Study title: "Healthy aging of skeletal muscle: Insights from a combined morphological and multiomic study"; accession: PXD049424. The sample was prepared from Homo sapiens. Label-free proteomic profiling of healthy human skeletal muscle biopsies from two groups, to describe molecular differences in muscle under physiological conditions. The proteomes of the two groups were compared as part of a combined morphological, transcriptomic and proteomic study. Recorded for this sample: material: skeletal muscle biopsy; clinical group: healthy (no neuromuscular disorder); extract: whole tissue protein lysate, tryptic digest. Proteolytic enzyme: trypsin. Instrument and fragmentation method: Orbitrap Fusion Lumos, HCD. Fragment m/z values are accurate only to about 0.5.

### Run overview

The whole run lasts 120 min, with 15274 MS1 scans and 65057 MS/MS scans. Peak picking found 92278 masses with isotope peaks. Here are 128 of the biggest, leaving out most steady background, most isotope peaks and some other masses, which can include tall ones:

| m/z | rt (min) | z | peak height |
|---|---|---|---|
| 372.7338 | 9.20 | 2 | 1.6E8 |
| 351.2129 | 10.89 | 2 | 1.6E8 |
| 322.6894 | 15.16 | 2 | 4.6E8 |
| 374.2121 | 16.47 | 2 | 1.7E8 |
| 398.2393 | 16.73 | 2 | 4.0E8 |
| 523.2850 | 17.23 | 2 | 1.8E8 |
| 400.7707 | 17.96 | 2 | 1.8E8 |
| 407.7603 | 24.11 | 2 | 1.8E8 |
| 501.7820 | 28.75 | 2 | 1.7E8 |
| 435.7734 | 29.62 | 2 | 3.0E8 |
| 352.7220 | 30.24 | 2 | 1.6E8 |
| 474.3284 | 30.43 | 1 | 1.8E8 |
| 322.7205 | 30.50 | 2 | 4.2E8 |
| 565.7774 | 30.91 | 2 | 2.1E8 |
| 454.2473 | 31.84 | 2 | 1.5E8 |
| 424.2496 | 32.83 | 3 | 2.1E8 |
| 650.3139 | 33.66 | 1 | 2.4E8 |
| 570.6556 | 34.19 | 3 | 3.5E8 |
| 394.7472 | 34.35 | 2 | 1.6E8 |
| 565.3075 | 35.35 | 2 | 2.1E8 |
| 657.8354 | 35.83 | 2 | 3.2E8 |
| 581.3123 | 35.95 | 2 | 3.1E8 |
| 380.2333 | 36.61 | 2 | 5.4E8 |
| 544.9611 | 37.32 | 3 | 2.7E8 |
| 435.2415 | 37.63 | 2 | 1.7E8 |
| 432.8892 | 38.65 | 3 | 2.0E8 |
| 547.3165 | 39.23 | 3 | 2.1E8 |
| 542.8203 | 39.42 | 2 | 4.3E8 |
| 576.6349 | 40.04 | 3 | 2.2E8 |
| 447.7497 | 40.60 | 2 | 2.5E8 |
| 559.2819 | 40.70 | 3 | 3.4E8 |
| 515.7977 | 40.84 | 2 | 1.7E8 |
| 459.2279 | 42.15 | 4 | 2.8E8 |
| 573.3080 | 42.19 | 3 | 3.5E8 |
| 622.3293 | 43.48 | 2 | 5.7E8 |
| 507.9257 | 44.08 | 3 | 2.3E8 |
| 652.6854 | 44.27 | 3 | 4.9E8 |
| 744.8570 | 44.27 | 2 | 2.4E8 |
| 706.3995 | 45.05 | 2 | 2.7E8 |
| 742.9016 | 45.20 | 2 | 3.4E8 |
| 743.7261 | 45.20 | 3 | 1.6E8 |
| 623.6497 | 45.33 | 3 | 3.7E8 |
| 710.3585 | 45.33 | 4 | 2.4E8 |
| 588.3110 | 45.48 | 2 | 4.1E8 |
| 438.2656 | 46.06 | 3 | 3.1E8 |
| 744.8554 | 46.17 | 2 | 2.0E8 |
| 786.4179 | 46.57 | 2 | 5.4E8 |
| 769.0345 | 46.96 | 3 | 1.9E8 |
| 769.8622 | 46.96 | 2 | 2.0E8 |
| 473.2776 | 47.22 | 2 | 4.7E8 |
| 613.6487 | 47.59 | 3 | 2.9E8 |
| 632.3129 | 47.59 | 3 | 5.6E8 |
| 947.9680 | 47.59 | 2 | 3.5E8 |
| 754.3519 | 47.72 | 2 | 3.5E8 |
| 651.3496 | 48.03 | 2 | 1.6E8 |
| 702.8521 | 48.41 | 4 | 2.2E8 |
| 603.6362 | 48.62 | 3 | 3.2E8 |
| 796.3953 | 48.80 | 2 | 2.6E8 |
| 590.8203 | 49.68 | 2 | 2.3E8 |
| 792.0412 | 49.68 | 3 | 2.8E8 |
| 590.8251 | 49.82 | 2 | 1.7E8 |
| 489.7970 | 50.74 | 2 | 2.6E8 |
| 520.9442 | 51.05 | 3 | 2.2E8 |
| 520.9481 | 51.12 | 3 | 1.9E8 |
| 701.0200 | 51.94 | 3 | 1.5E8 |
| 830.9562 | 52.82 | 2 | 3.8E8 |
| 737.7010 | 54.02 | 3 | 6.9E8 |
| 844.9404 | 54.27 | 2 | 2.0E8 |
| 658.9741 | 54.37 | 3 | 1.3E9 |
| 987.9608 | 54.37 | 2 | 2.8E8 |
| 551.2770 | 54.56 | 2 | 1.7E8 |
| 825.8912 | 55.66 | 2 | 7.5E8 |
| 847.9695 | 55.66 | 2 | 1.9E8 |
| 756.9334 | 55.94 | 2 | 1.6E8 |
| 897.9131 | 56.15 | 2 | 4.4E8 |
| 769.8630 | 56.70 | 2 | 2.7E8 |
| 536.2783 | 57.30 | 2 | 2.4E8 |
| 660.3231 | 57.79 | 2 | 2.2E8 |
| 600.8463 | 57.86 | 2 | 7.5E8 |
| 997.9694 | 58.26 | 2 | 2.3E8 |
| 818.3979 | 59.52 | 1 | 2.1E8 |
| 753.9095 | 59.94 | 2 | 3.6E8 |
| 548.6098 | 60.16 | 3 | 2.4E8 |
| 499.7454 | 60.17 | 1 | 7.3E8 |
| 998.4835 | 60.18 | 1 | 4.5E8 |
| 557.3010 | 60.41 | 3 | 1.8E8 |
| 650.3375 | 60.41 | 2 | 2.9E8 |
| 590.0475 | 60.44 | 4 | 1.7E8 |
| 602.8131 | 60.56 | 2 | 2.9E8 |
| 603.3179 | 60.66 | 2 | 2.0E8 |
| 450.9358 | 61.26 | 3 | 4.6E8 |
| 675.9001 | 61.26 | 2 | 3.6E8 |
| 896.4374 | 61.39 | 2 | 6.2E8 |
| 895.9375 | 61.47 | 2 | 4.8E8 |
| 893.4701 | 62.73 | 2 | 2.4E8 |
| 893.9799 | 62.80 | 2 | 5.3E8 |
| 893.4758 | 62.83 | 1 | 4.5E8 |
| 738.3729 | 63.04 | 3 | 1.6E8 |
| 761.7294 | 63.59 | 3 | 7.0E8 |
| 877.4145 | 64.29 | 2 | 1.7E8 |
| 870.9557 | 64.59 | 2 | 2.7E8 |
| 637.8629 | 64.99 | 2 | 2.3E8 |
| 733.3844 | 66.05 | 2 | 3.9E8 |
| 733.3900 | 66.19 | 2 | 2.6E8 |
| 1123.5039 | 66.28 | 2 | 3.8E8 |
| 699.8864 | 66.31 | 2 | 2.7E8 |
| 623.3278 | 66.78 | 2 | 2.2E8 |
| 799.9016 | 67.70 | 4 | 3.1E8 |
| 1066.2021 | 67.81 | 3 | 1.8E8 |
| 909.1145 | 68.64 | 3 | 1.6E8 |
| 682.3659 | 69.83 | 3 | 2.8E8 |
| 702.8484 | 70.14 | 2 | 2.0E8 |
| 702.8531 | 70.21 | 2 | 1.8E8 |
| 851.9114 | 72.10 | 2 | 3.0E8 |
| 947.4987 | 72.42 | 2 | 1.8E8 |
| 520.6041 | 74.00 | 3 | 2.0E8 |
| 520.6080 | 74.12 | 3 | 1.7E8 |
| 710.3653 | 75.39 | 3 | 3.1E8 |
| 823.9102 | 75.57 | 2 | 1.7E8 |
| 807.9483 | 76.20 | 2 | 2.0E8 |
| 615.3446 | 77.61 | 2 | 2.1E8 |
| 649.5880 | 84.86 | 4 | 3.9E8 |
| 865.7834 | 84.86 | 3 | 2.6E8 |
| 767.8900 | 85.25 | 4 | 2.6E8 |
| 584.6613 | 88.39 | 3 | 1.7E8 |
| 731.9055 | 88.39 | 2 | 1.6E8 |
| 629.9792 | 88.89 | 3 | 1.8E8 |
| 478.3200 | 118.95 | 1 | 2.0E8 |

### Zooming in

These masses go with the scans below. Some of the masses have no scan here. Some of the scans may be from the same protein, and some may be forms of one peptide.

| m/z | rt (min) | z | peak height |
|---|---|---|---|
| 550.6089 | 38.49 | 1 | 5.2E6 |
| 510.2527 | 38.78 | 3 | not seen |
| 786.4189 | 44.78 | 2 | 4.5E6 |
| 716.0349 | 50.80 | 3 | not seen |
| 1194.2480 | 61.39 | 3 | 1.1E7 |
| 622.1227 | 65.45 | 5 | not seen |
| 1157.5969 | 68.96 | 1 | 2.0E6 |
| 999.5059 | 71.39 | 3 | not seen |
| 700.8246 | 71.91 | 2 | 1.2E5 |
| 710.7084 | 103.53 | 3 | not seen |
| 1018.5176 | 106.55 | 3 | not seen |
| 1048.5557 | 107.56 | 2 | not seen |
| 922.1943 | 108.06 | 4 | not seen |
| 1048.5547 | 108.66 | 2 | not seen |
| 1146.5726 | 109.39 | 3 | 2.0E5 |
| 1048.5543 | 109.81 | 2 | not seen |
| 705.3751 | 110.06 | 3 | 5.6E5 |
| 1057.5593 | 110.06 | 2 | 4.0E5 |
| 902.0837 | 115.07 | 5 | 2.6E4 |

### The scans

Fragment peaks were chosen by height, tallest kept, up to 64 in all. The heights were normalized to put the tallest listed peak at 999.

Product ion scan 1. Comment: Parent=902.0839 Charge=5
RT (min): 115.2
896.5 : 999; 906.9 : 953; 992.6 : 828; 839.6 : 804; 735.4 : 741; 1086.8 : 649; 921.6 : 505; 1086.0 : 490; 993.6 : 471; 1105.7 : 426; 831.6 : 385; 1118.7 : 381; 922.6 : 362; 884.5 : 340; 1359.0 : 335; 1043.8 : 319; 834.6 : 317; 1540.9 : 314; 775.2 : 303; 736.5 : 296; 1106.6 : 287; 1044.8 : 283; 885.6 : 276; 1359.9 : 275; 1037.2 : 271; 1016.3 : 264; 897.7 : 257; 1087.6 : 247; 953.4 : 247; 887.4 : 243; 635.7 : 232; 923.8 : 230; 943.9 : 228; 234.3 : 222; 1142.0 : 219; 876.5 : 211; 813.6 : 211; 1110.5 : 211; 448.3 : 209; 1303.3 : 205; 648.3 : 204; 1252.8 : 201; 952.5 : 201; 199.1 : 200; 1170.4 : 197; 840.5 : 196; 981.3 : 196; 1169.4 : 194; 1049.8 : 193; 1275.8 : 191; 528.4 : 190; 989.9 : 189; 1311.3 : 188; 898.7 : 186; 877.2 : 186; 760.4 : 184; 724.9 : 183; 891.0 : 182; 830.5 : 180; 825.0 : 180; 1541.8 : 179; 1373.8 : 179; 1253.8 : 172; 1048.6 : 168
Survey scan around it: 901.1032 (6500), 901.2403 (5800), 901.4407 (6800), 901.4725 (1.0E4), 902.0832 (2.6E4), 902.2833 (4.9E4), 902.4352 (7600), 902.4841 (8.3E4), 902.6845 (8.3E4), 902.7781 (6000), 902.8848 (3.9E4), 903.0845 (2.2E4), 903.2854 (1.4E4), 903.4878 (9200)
Best candidate: LLSHC(+305.07)LLVTLAAHLPAEFTPAVHASLDKFLASVSTVLTSK
Match confidence: long shot
Other contenders: none in contention
Peak assignments:
m/z 234.3: y2
m/z 448.3: y4
m/z 648.3: y6
m/z 735.4: y7
m/z 736.5: y7 isotope
m/z 834.6: y8
m/z 839.6: b13^2+
m/z 921.6: y9
m/z 922.6: y9 isotope
m/z 952.5: y18^2+
m/z 989.9: y28^3+
m/z 992.6: y10
m/z 993.6: y10 isotope
m/z 1086.0: y21^2+ or b28^3+
m/z 1105.7: y11
m/z 1106.6: y11 isotope
m/z 1252.8: y12 or b21^2+
m/z 1359.0: y26^2+
m/z 1540.9: b12
m/z 1541.8: b12 isotope

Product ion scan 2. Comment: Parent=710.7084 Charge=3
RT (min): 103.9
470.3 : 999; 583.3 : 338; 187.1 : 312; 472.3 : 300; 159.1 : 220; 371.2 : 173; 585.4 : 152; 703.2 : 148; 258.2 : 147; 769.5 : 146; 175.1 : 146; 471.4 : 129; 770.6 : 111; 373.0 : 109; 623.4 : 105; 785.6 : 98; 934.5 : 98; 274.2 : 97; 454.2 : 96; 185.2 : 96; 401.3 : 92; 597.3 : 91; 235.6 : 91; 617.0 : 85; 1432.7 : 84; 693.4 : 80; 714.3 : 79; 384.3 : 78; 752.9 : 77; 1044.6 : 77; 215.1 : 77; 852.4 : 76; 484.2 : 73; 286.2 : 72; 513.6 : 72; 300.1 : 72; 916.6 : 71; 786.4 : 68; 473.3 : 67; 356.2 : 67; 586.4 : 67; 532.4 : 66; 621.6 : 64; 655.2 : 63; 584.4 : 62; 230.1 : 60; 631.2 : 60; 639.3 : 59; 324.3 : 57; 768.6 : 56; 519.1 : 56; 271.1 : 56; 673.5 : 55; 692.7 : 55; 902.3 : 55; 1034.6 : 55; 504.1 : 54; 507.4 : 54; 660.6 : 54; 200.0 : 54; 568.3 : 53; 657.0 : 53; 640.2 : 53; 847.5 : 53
Best candidate: TLWAILDGTDQM(+15.99)WLPVVR
Match confidence: near certain
Other contenders: none in contention
Peak assignments:
m/z 159.1: imm. W
m/z 175.1: y1
m/z 187.1: a2 or y3^2+
m/z 215.1: b2
m/z 235.6: y4^2+
m/z 274.2: y2
m/z 356.2: y3-NH3
m/z 401.3: b3
m/z 454.2: b4-H2O
m/z 470.3: y4
m/z 471.4: y4 isotope
m/z 472.3: b4
m/z 473.3: b4 isotope
m/z 583.3: y5
m/z 584.4: y5 isotope
m/z 585.4: b5
m/z 586.4: b5 isotope
m/z 769.5: y6
m/z 852.4: b8-H2O
m/z 916.6: y7
m/z 1044.6: y8
m/z 1432.7: y12

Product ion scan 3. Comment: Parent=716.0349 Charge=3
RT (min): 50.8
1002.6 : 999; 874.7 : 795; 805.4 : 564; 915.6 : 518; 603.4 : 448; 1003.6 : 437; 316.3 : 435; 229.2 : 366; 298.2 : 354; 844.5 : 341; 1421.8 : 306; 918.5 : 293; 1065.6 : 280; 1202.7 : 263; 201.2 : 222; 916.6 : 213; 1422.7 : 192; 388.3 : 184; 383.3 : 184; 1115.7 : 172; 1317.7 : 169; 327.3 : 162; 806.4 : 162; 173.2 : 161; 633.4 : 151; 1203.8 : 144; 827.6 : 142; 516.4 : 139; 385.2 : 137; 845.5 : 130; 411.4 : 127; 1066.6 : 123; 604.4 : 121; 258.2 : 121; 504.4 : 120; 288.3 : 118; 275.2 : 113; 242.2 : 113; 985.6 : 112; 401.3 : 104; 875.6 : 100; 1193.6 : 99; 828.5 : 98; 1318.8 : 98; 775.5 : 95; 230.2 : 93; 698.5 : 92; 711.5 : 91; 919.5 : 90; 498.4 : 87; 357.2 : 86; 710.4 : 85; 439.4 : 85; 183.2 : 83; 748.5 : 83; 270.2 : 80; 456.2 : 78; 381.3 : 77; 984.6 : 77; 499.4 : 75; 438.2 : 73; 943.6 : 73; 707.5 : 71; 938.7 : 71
Best candidate: (+27.99)-ELKPTKPMQFLGDEETVR
Match confidence: toss-up
Other contenders: ELK(+27.99)PTKPMQFLGDEETVR - long shot
The peaks do not settle the modification site.
Peak assignments, taking the likeliest candidate:
m/z 357.2: y3-H2O
m/z 381.3: b3-H2O
m/z 504.4: y4
m/z 633.4: y5
m/z 707.5: b6-H2O
m/z 710.4: p-H2O^3+
m/z 711.5: y12^2+
m/z 748.5: y6
m/z 775.5: y13^2+
m/z 805.4: y7
m/z 806.4: y7 isotope
m/z 874.7: y15^2+
m/z 918.5: y8
m/z 919.5: y8 isotope
m/z 938.7: y16^2+
m/z 1065.6: y9
m/z 1066.6: y9 isotope
m/z 1193.6: y10
m/z 1421.8: y12
m/z 1422.7: y12 isotope

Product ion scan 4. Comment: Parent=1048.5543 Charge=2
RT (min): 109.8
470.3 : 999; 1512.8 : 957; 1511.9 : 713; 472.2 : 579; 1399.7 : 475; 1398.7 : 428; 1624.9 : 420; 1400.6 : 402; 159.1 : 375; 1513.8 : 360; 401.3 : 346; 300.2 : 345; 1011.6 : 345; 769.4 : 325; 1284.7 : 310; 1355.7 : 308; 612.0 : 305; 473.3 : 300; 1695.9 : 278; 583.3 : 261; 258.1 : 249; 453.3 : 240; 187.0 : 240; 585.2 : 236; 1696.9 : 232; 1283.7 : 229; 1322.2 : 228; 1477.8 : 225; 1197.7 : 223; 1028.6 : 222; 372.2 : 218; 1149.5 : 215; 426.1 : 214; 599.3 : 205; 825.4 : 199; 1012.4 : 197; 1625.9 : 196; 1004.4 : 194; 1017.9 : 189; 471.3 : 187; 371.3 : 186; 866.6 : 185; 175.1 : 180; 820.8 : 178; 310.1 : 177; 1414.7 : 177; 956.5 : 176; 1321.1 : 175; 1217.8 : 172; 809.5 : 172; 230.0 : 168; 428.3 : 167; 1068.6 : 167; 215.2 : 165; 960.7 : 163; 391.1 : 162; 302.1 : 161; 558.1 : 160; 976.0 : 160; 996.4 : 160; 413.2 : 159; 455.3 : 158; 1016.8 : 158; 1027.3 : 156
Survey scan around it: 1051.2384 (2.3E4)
Relative to scan 2, this peptide measures about 34.01 Da lighter. Recurring here: that scan's b2, b3, b4, b5, y1, y4, y5 and y6. Moved by the same mass: that scan's y12 to 1398.7.
Best candidate: TLWAILDGTD(-18.01)QMWLPVVR
Match confidence: toss-up
Other contenders: TLWAILDGT(-18.01)DQMWLPVVR - long shot; TLWAILD(-18.01)GTDQMWLPVVR - long shot
The peaks do not settle the modification site.
Peak assignments, taking the likeliest candidate:
m/z 159.1: imm. W
m/z 175.1: y1
m/z 187.0: a2
m/z 215.2: b2
m/z 401.3: b3
m/z 453.3: y4-NH3
m/z 470.3: y4
m/z 471.3: y4 isotope
m/z 472.2: b4
m/z 583.3: y5
m/z 585.2: b5
m/z 769.4: y6
m/z 1011.6: y8-NH3
m/z 1012.4: y8-NH3 isotope
m/z 1028.6: y8
m/z 1068.6: b10
m/z 1283.7: y11
m/z 1398.7: y12
m/z 1511.9: y13
m/z 1624.9: y14
m/z 1625.9: y14 isotope
m/z 1695.9: y15
m/z 1696.9: y15 isotope

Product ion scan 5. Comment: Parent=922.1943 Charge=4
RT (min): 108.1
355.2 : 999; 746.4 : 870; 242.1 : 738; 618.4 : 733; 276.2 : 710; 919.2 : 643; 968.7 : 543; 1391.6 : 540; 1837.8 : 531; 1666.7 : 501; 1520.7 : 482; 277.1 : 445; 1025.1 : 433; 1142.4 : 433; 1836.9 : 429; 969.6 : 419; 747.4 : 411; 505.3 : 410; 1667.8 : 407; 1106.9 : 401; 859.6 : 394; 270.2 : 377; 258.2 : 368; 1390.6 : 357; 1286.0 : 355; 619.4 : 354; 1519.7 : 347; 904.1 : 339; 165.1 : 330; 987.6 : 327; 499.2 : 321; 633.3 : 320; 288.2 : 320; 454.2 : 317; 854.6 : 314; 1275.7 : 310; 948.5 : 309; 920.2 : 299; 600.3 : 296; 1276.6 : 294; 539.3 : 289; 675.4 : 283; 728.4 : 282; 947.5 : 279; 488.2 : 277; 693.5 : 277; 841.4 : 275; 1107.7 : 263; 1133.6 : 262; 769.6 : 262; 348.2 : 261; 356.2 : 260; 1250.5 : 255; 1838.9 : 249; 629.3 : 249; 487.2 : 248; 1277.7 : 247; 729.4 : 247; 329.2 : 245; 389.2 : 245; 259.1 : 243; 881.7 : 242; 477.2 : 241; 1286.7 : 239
Best candidate: FQSAAIGALQEASEAYLVGLFEDTNLC(+305.07)AIHAK
Match confidence: very likely
Other contenders: none in contention
Peak assignments:
m/z 258.2: b2-H2O
m/z 270.2: y5^2+
m/z 276.2: b2
m/z 355.2: y3
m/z 356.2: y3 isotope
m/z 477.2: a5
m/z 487.2: b5-H2O
m/z 488.2: b5-NH3
m/z 505.3: b5
m/z 539.3: y5
m/z 600.3: b6-H2O
m/z 618.4: b6
m/z 619.4: b6 isotope
m/z 675.4: b7
m/z 728.4: b8-H2O
m/z 746.4: b8
m/z 747.4: b8 isotope
m/z 841.4: b9-H2O
m/z 859.6: b9
m/z 947.5: y6
m/z 968.7: y15^2+
m/z 987.6: b10
m/z 1025.1: y16^2+
m/z 1106.9: y17^2+
m/z 1142.4: y18^2+
m/z 1250.5: y20^2+
m/z 1275.7: y9
m/z 1276.6: y9 isotope
m/z 1286.0: y21^2+
m/z 1390.6: y10
m/z 1519.7: y11
m/z 1666.7: y12
m/z 1667.8: y12 isotope
m/z 1836.9: y14
m/z 1837.8: y14 isotope

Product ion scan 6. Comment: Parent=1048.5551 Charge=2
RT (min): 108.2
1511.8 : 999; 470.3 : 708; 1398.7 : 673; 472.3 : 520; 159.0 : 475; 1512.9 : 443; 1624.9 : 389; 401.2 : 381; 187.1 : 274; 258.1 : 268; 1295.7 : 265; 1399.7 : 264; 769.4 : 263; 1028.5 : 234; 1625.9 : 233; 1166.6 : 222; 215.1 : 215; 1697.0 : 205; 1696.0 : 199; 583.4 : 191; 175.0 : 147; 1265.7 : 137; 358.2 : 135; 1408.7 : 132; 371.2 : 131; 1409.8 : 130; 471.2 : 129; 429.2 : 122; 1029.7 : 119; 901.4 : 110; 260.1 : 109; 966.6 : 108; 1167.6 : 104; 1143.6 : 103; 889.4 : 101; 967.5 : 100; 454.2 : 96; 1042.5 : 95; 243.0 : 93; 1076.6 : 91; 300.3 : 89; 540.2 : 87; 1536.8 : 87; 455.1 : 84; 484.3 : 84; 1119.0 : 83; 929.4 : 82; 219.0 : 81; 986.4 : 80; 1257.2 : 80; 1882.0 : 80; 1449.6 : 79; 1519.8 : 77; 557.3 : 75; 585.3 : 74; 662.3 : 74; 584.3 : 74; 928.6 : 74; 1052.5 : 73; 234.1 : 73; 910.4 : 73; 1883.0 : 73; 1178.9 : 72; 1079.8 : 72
Best candidate: TLWAILDGT(-18.01)DQMWLPVVR
Match confidence: toss-up
Other contenders: TLWAILD(-18.01)GTDQMWLPVVR - long shot; TLWAILDGTD(-18.01)QMWLPVVR - long shot
The peaks do not settle the modification site.
Peak assignments, taking the likeliest candidate:
m/z 159.0: imm. W
m/z 175.0: y1
m/z 187.1: a2
m/z 215.1: b2
m/z 401.2: b3
m/z 454.2: b4-H2O
m/z 470.3: y4
m/z 471.2: y4 isotope
m/z 472.3: b4
m/z 557.3: a5
m/z 583.4: y5
m/z 584.3: y5 isotope
m/z 585.3: b5
m/z 769.4: y6
m/z 1028.5: y8
m/z 1029.7: y8 isotope
m/z 1143.6: y9
m/z 1265.7: y11-H2O
m/z 1398.7: y12
m/z 1399.7: y12 isotope
m/z 1511.8: y13
m/z 1512.9: y13 isotope
m/z 1624.9: y14
m/z 1625.9: y14 isotope
m/z 1696.0: y15
m/z 1697.0: y15 isotope
m/z 1882.0: y16
m/z 1883.0: y16 isotope

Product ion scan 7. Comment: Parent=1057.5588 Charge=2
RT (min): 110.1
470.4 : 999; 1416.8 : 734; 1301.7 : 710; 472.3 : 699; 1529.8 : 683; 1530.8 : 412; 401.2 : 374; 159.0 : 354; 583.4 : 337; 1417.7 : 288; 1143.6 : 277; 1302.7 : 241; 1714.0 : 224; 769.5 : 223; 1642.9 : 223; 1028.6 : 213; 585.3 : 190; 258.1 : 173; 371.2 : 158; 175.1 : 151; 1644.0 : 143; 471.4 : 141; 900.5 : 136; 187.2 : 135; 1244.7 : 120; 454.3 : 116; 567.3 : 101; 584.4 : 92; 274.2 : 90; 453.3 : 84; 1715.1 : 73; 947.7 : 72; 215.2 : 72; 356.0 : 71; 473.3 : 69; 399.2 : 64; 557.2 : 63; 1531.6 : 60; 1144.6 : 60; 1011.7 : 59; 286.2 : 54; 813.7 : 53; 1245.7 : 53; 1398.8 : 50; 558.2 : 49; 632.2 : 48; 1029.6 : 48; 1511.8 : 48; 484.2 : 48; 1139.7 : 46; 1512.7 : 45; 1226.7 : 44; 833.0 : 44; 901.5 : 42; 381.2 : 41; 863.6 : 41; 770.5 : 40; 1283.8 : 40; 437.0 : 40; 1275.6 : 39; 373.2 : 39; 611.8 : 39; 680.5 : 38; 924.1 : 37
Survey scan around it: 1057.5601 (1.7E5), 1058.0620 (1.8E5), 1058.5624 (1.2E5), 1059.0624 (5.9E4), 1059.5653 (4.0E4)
Against scan 2, this peptide measures about 16.00 Da lighter. Recurring here: scan 2's b3, b4, b5, y1, y2, y4, y5 and y6. Moved by the same mass: that scan's y7 to 900.5, y8 to 1028.6, y12 to 1416.8.
Best candidate: TLWAILDGTDQMWLPVVR
Match confidence: near certain
Other contenders: none in contention
Peak assignments:
m/z 159.0: imm. W
m/z 175.1: y1
m/z 187.2: a2
m/z 215.2: b2
m/z 274.2: y2
m/z 401.2: b3
m/z 453.3: y4-NH3
m/z 454.3: b4-H2O
m/z 470.4: y4
m/z 471.4: y4 isotope
m/z 472.3: b4
m/z 473.3: b4 isotope
m/z 567.3: b5-H2O
m/z 583.4: y5
m/z 584.4: y5 isotope
m/z 585.3: b5
m/z 680.5: b6-H2O
m/z 769.5: y6
m/z 770.5: y6 isotope
m/z 900.5: y7
m/z 901.5: y7 isotope
m/z 1011.7: y8-NH3
m/z 1028.6: y8
m/z 1029.6: y8 isotope
m/z 1143.6: y9
m/z 1144.6: y9 isotope
m/z 1226.7: y10-H2O
m/z 1244.7: y10
m/z 1245.7: y10 isotope
m/z 1283.8: y11-H2O
m/z 1301.7: y11
m/z 1302.7: y11 isotope
m/z 1398.8: y12-H2O
m/z 1416.8: y12
m/z 1417.7: y12 isotope
m/z 1511.8: y13-H2O
m/z 1529.8: y13
m/z 1530.8: y13 isotope
m/z 1642.9: y14
m/z 1644.0: y14 isotope
m/z 1714.0: y15
m/z 1715.1: y15 isotope

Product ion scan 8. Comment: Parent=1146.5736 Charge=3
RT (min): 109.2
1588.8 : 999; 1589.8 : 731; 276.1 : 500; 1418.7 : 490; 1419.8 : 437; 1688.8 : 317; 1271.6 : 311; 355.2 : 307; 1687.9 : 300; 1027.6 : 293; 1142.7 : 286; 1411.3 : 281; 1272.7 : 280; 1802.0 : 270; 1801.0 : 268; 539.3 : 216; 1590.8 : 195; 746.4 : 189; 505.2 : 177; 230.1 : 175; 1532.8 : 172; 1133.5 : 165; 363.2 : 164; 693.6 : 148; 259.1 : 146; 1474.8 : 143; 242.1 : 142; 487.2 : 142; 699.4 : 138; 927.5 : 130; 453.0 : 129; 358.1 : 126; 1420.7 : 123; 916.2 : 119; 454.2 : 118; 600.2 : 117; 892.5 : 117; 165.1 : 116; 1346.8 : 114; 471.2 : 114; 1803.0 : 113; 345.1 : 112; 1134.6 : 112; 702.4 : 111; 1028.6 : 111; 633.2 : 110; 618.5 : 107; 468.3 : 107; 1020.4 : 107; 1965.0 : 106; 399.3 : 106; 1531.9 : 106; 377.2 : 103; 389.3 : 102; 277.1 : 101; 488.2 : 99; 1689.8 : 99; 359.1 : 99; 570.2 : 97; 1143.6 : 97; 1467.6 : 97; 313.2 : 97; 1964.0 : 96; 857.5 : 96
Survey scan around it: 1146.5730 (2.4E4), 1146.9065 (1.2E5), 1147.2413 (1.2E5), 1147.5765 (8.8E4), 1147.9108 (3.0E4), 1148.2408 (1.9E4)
Relative to scan 5, the neutral mass is about 248.05 Da lighter. Recurring here: scan 5's b2, b5, b6, b8, y3 and y5. Moved by the same mass: scan 5's y6 to 699.4, y9 to 1027.6, y10 to 1142.7, y11 to 1271.6, y12 to 1418.7.
Best candidate: FQSAAIGALQEASEAYLVGLFEDTNLC(+57.02)AIHAK
Match confidence: near certain
Other contenders: none in contention
Peak assignments:
m/z 259.1: b2-NH3
m/z 276.1: b2
m/z 345.1: b3-H2O
m/z 355.2: y3
m/z 363.2: b3
m/z 468.3: y4
m/z 487.2: b5-H2O
m/z 505.2: b5
m/z 539.3: y5
m/z 618.5: b6
m/z 699.4: y6
m/z 702.4: b14^2+
m/z 746.4: b8
m/z 1027.6: y9
m/z 1028.6: y9 isotope
m/z 1142.7: y10
m/z 1143.6: y10 isotope
m/z 1271.6: y11
m/z 1272.7: y11 isotope
m/z 1346.8: y24^2+
m/z 1418.7: y12
m/z 1419.8: y12 isotope
m/z 1467.6: y27^2+
m/z 1474.8: b15
m/z 1531.9: y13
m/z 1588.8: y14
m/z 1589.8: y14 isotope
m/z 1687.9: y15
m/z 1688.8: y15 isotope
m/z 1801.0: y16
m/z 1802.0: y16 isotope
m/z 1964.0: y17
m/z 1965.0: y17 isotope

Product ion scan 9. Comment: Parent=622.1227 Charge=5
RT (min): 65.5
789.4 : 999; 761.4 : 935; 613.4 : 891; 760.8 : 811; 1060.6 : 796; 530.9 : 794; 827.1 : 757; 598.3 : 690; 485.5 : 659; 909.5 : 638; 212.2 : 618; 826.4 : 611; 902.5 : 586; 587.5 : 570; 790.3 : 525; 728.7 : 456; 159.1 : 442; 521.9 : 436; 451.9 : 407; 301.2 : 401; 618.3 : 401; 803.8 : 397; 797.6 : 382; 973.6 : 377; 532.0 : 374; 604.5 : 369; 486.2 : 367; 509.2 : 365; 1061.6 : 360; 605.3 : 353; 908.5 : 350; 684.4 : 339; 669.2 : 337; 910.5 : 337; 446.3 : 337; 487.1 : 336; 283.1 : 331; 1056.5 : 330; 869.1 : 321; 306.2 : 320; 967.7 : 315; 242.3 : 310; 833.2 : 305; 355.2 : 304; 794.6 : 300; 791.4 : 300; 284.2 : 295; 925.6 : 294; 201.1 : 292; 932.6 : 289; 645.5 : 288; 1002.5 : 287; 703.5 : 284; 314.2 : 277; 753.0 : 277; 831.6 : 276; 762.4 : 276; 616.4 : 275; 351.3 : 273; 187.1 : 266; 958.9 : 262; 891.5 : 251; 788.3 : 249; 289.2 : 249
Best candidate: KVADALTNAVAHVDDMPNALSALSD(-18.01)LHAHK
Match confidence: likely
Other contenders: KVADALTNAVAHVDDMPNALSALS(-18.01)DLHAHK - long shot
The peaks do not settle the modification site.
Peak assignments, taking the likeliest candidate:
m/z 284.2: y2
m/z 355.2: y3
m/z 598.3: b6
m/z 645.5: b19^3+
m/z 703.5: b14^2+
m/z 760.8: b15^2+
m/z 789.4: y7
m/z 790.3: y7 isotope
m/z 803.8: y23^3+
m/z 826.4: b16^2+
m/z 902.5: y8
m/z 967.7: b19^2+
m/z 973.6: y9
m/z 1060.6: y10
m/z 1061.6: y10 isotope

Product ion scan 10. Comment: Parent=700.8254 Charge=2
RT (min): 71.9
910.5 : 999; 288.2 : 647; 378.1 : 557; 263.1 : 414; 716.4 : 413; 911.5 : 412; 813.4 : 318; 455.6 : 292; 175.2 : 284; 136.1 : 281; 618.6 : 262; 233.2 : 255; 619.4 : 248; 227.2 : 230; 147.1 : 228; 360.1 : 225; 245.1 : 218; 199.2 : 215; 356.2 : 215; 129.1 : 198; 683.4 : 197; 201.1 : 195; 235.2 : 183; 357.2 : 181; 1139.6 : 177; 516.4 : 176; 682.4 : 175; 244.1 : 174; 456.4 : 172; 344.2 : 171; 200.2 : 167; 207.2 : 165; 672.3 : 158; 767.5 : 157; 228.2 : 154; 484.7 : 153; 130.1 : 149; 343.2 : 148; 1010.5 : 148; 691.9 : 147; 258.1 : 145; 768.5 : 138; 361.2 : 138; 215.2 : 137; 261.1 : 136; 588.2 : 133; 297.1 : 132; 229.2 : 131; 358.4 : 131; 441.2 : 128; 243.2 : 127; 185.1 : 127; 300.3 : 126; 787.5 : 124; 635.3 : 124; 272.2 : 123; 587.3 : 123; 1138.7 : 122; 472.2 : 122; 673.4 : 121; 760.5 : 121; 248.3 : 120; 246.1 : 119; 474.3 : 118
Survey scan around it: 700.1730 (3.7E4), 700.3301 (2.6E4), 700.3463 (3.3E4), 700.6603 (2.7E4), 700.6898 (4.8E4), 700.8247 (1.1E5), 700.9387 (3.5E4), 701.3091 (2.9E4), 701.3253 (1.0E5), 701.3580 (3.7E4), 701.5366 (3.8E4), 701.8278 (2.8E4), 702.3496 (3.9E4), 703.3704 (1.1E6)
Best candidate: (+27.99)-SFDIPPPPMDEK
Match confidence: toss-up
Other contenders: S(+27.99)FDIPPPPMDEK - long shot
The peaks do not settle the modification site.
Peak assignments, taking the likeliest candidate:
m/z 129.1: y1-H2O
m/z 147.1: y1
m/z 235.2: a2
m/z 245.1: b2-H2O
m/z 263.1: b2
m/z 360.1: b3-H2O
m/z 378.1: b3
m/z 588.2: b5
m/z 691.9: p-H2O^2+
m/z 716.4: y6
m/z 813.4: y7
m/z 910.5: y8
m/z 911.5: y8 isotope
m/z 1010.5: b9
m/z 1138.7: y10

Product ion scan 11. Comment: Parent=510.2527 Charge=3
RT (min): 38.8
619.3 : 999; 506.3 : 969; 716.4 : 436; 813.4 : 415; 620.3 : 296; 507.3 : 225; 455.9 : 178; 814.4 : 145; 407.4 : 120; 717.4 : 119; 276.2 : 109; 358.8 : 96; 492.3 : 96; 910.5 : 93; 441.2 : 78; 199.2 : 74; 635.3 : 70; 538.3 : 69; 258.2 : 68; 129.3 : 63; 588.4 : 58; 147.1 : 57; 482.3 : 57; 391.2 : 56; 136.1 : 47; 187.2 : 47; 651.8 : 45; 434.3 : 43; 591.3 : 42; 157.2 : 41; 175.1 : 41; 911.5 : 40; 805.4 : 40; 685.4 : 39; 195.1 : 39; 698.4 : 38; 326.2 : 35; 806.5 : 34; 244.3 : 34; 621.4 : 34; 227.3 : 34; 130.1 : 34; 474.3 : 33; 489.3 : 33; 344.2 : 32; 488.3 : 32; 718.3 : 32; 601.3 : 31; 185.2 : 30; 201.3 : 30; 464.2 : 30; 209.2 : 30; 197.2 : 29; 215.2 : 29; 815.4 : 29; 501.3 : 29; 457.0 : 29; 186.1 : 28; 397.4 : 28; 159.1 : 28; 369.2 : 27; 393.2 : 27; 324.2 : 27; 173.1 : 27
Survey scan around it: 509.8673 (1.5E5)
Best candidate: RSFDIPPPPMDEK
Match confidence: near certain
Other contenders: none in contention
Peak assignments:
m/z 147.1: y1
m/z 244.3: b2
m/z 258.2: y2-H2O
m/z 276.2: y2
m/z 358.8: y6^2+ or b6^2+
m/z 407.4: y7^2+ or b7^2+
m/z 455.9: y8^2+ or b8^2+
m/z 506.3: b4
m/z 507.3: b4 isotope
m/z 619.3: y5 or b5
m/z 716.4: b6 or y6
m/z 813.4: y7
m/z 814.4: y7 isotope
m/z 910.5: y8 or b8

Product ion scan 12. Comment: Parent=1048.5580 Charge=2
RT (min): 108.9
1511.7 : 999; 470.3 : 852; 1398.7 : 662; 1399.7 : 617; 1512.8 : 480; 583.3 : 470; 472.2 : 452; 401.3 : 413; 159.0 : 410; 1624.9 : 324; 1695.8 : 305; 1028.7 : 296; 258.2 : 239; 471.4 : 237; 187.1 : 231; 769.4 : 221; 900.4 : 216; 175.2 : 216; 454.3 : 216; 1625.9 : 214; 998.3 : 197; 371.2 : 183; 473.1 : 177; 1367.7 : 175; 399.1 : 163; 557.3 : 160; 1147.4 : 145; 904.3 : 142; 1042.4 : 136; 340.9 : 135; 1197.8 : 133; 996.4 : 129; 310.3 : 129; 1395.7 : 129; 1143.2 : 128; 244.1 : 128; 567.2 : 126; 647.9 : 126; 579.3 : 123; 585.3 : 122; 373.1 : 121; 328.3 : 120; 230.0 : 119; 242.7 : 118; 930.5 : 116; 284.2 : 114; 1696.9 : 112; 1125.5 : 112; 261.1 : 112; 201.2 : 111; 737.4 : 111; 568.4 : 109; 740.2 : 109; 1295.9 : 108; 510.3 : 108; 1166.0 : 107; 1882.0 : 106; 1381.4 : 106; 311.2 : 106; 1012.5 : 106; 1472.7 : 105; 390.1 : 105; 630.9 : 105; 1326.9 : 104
Best candidate: TLWAILD(-18.01)GTDQMWLPVVR
Match confidence: long shot
Other contenders: TLWAILDGTD(-18.01)QMWLPVVR - long shot; TLWAILDGT(-18.01)DQMWLPVVR - long shot
The peaks do not settle the modification site.
Peak assignments, taking the likeliest candidate:
m/z 159.0: imm. W
m/z 175.2: y1
m/z 187.1: a2
m/z 373.1: y3 or a3
m/z 401.3: b3
m/z 454.3: b4-H2O
m/z 470.3: y4
m/z 471.4: y4 isotope
m/z 472.2: b4
m/z 473.1: b4 isotope
m/z 557.3: a5
m/z 567.2: b5-H2O
m/z 583.3: y5
m/z 585.3: b5
m/z 769.4: y6
m/z 900.4: y7
m/z 998.3: y17^2+
m/z 1028.7: y8
m/z 1125.5: y9-H2O
m/z 1398.7: y12
m/z 1399.7: y12 isotope
m/z 1511.7: y13
m/z 1512.8: y13 isotope
m/z 1624.9: y14
m/z 1625.9: y14 isotope
m/z 1695.8: y15
m/z 1696.9: y15 isotope
m/z 1882.0: y16

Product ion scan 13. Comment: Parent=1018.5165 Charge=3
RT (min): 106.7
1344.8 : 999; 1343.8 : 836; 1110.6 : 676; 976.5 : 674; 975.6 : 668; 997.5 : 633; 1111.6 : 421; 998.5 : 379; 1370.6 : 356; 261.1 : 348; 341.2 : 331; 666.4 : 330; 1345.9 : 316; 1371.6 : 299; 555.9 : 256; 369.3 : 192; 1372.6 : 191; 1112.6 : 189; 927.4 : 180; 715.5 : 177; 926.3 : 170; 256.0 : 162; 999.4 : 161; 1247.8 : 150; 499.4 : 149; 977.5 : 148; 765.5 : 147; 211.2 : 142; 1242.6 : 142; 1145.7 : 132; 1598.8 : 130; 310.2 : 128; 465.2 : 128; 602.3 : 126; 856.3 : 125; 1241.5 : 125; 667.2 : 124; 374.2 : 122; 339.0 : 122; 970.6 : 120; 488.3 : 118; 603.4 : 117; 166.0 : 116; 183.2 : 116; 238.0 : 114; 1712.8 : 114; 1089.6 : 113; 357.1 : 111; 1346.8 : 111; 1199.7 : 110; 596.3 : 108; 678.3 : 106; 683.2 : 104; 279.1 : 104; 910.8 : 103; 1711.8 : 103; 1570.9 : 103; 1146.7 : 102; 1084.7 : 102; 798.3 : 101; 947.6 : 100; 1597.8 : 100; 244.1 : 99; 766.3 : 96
Best candidate: (+27.99)-HLEGMSDQAIMELNLPTGIPIVYELNK
Match confidence: very likely
Other contenders: none in contention
Peak assignments:
m/z 166.0: b1
m/z 244.1: y2-NH3
m/z 261.1: y2
m/z 279.1: b2
m/z 374.2: y3
m/z 465.2: b4
m/z 488.3: y8^2+
m/z 499.4: b9^2+
m/z 555.9: b10^2+
m/z 596.3: b5
m/z 666.4: y5
m/z 667.2: y5 isotope
m/z 683.2: b6
m/z 765.5: y6
m/z 798.3: b7
m/z 856.3: b15^2+
m/z 926.3: b8
m/z 975.6: y8
m/z 997.5: b9
m/z 998.5: b9 isotope
m/z 1110.6: b10
m/z 1111.6: b10 isotope
m/z 1145.7: y10
m/z 1146.7: y10 isotope
m/z 1241.5: b11
m/z 1343.8: y12
m/z 1370.6: b12
m/z 1371.6: b12 isotope
m/z 1570.9: y14
m/z 1597.8: b14

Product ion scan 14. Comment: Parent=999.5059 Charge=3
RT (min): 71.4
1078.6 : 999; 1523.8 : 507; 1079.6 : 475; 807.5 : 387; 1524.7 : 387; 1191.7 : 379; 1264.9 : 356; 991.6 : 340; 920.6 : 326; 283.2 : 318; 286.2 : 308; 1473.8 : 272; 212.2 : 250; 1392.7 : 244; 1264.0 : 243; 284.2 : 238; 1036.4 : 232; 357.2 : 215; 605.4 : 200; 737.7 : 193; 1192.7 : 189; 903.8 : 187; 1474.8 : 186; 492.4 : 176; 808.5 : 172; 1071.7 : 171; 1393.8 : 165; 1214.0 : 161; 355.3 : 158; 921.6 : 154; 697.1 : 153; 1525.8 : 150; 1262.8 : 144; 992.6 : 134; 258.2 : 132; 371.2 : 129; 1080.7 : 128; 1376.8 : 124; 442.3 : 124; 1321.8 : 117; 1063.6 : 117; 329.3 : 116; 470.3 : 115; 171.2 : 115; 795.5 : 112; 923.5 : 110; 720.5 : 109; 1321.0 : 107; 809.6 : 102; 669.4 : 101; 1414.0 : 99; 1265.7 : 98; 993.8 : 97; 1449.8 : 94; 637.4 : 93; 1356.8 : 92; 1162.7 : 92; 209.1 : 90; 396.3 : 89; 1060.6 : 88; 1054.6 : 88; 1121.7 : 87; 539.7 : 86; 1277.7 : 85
Best candidate: VADALTNAVAHVDDMPNALSALSDLHAHK
Match confidence: near certain
Other contenders: none in contention
Peak assignments:
m/z 171.2: b2
m/z 258.2: a3
m/z 284.2: y2
m/z 286.2: b3
m/z 329.3: a4
m/z 355.3: y3
m/z 357.2: b4
m/z 442.3: a5
m/z 470.3: b5
m/z 492.4: y4
m/z 605.4: y5
m/z 697.1: b14^2+
m/z 720.5: y6
m/z 737.7: y14^2+
m/z 807.5: y7
m/z 808.5: y7 isotope
m/z 903.8: b18^2+
m/z 920.6: y8
m/z 921.6: y8 isotope
m/z 991.6: y9
m/z 992.6: y9 isotope
m/z 1036.4: y19^2+
m/z 1060.6: y10-H2O
m/z 1063.6: b11
m/z 1071.7: y20^2+
m/z 1078.6: y10
m/z 1079.6: y10 isotope
m/z 1162.7: b12
m/z 1191.7: y11
m/z 1192.7: y11 isotope
m/z 1214.0: y23^2+
m/z 1262.8: y12
m/z 1264.0: y24^2+
m/z 1277.7: b13
m/z 1321.0: y25^2+
m/z 1321.8: b26^2+
m/z 1376.8: y13
m/z 1392.7: b14
m/z 1393.8: b14 isotope
m/z 1414.0: y27^2+
m/z 1473.8: y14
m/z 1474.8: y14 isotope
m/z 1523.8: b15
m/z 1524.7: b15 isotope

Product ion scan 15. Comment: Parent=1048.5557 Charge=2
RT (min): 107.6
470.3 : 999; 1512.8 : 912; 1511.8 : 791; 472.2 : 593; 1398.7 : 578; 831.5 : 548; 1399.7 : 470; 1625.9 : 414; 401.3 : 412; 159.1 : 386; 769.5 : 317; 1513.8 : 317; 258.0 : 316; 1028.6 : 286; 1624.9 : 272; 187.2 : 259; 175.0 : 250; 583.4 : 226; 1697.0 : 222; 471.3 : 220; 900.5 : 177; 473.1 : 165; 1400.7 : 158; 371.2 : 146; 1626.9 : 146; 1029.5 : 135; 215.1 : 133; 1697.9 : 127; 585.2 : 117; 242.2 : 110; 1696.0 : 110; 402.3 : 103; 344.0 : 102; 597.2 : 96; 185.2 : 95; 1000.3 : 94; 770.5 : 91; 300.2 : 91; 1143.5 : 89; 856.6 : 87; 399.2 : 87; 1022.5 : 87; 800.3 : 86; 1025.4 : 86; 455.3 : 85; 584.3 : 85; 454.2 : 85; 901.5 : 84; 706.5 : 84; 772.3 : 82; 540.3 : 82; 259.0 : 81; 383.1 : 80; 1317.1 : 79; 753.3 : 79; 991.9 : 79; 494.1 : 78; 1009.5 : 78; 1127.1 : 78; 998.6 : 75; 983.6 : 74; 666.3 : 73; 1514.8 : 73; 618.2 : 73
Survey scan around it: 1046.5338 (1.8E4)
Compared with scan 7, the neutral mass is about 18.01 Da lighter. Shared peaks include that scan's b5, y1, y4, y5, y6, y7, y8 and y9. Shifted by that mass: scan 7's y12 to 1398.7, y13 to 1511.8, y14 to 1624.9, y15 to 1696.0.
Best candidate: TLWAILD(-18.01)GTDQMWLPVVR
Match confidence: toss-up
Other contenders: TLWAILDGT(-18.01)DQMWLPVVR - long shot; TLWAILDGTD(-18.01)QMWLPVVR - long shot
The peaks do not settle the modification site.
Peak assignments, taking the likeliest candidate:
m/z 159.1: imm. W
m/z 175.0: y1
m/z 187.2: a2
m/z 215.1: b2
m/z 383.1: b3-H2O
m/z 401.3: b3
m/z 402.3: b3 isotope
m/z 454.2: b4-H2O
m/z 470.3: y4
m/z 471.3: y4 isotope
m/z 472.2: b4
m/z 473.1: b4 isotope
m/z 583.4: y5
m/z 584.3: y5 isotope
m/z 585.2: b5
m/z 769.5: y6
m/z 770.5: y6 isotope
m/z 900.5: y7
m/z 901.5: y7 isotope
m/z 1028.6: y8
m/z 1029.5: y8 isotope
m/z 1143.5: y9
m/z 1398.7: y12
m/z 1399.7: y12 isotope
m/z 1511.8: y13
m/z 1512.8: y13 isotope
m/z 1624.9: y14
m/z 1696.0: y15

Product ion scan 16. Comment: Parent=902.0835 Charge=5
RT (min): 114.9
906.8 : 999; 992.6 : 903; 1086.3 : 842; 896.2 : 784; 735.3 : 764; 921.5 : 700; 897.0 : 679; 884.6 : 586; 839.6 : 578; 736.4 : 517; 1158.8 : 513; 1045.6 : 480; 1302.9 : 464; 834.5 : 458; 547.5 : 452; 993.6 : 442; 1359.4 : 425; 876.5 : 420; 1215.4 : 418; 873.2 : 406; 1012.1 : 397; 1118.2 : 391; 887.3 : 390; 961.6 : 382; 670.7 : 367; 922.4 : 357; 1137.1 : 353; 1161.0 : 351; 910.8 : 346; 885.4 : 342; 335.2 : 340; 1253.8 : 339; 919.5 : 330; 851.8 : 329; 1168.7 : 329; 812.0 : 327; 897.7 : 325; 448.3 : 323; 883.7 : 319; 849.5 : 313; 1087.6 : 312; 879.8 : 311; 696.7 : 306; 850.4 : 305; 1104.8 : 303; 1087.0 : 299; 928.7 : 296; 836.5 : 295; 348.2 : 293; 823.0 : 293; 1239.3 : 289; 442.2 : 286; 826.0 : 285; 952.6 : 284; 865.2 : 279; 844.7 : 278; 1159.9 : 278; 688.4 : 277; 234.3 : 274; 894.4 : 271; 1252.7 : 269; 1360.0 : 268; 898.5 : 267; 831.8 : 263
Best candidate: unassigned

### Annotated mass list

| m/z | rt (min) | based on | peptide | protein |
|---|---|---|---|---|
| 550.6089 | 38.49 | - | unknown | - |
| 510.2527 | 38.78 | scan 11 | RSFDIPPPPMDEK | PGAM2 |
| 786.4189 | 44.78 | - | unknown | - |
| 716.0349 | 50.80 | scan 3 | (+27.99)-ELKPTKPMQFLGDEETVR (only a guess) | PGAM2, if the peptide is right |
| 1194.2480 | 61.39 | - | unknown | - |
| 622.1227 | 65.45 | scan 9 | KVADALTNAVAHVDDMPNALSALSD(-18.01)LHAHK (site uncertain) | HBA1 (or a close relative) |
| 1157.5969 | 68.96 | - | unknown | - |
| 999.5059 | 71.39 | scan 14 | VADALTNAVAHVDDMPNALSALSDLHAHK | HBA1 (or a close relative) |
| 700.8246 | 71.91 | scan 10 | (+27.99)-SFDIPPPPMDEK (only a guess) | PGAM2, if the peptide is right |
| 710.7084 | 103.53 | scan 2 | TLWAILDGTDQM(+15.99)WLPVVR | PGAM2 |
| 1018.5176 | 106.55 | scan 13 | (+27.99)-HLEGMSDQAIMELNLPTGIPIVYELNK | PGAM2 |
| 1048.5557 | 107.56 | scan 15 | TLWAILD(-18.01)GTDQMWLPVVR (site uncertain) | PGAM2 |
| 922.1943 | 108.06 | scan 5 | FQSAAIGALQEASEAYLVGLFEDTNLC(+305.07)AIHAK | H3-3A |
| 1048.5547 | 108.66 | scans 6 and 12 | TLWAILDGT(-18.01)DQMWLPVVR (site uncertain) | PGAM2 |
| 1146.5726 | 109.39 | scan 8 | FQSAAIGALQEASEAYLVGLFEDTNLC(+57.02)AIHAK | H3-3A |
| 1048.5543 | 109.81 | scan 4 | TLWAILDGTD(-18.01)QMWLPVVR (site uncertain) | PGAM2 |
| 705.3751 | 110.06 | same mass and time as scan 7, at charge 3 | TLWAILDGTDQMWLPVVR | PGAM2 |
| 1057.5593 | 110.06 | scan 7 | TLWAILDGTDQMWLPVVR | PGAM2 |
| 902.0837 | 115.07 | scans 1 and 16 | LLSHC(+305.07)LLVTLAAHLPAEFTPAVHASLDKFLASVSTVLTSK (only a guess) | HBA1 (or a close relative), if the peptide is right |

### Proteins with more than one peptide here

- Scans 2, 4, 6, 7, 11, 12, 13 and 15: 3 peptides of Phosphoglycerate mutase 2 (PGAM2, P15259). These scans cover residues 66-83, 117-129 and 196-222 of its 253 residues. Scans 3 and 10 may belong here too.
- Scans 9 and 14: 2 peptides of Hemoglobin subunit alpha (HBA1, P69905). These scans cover residues 62-91 of its 142 residues. Scan 1 may belong here too.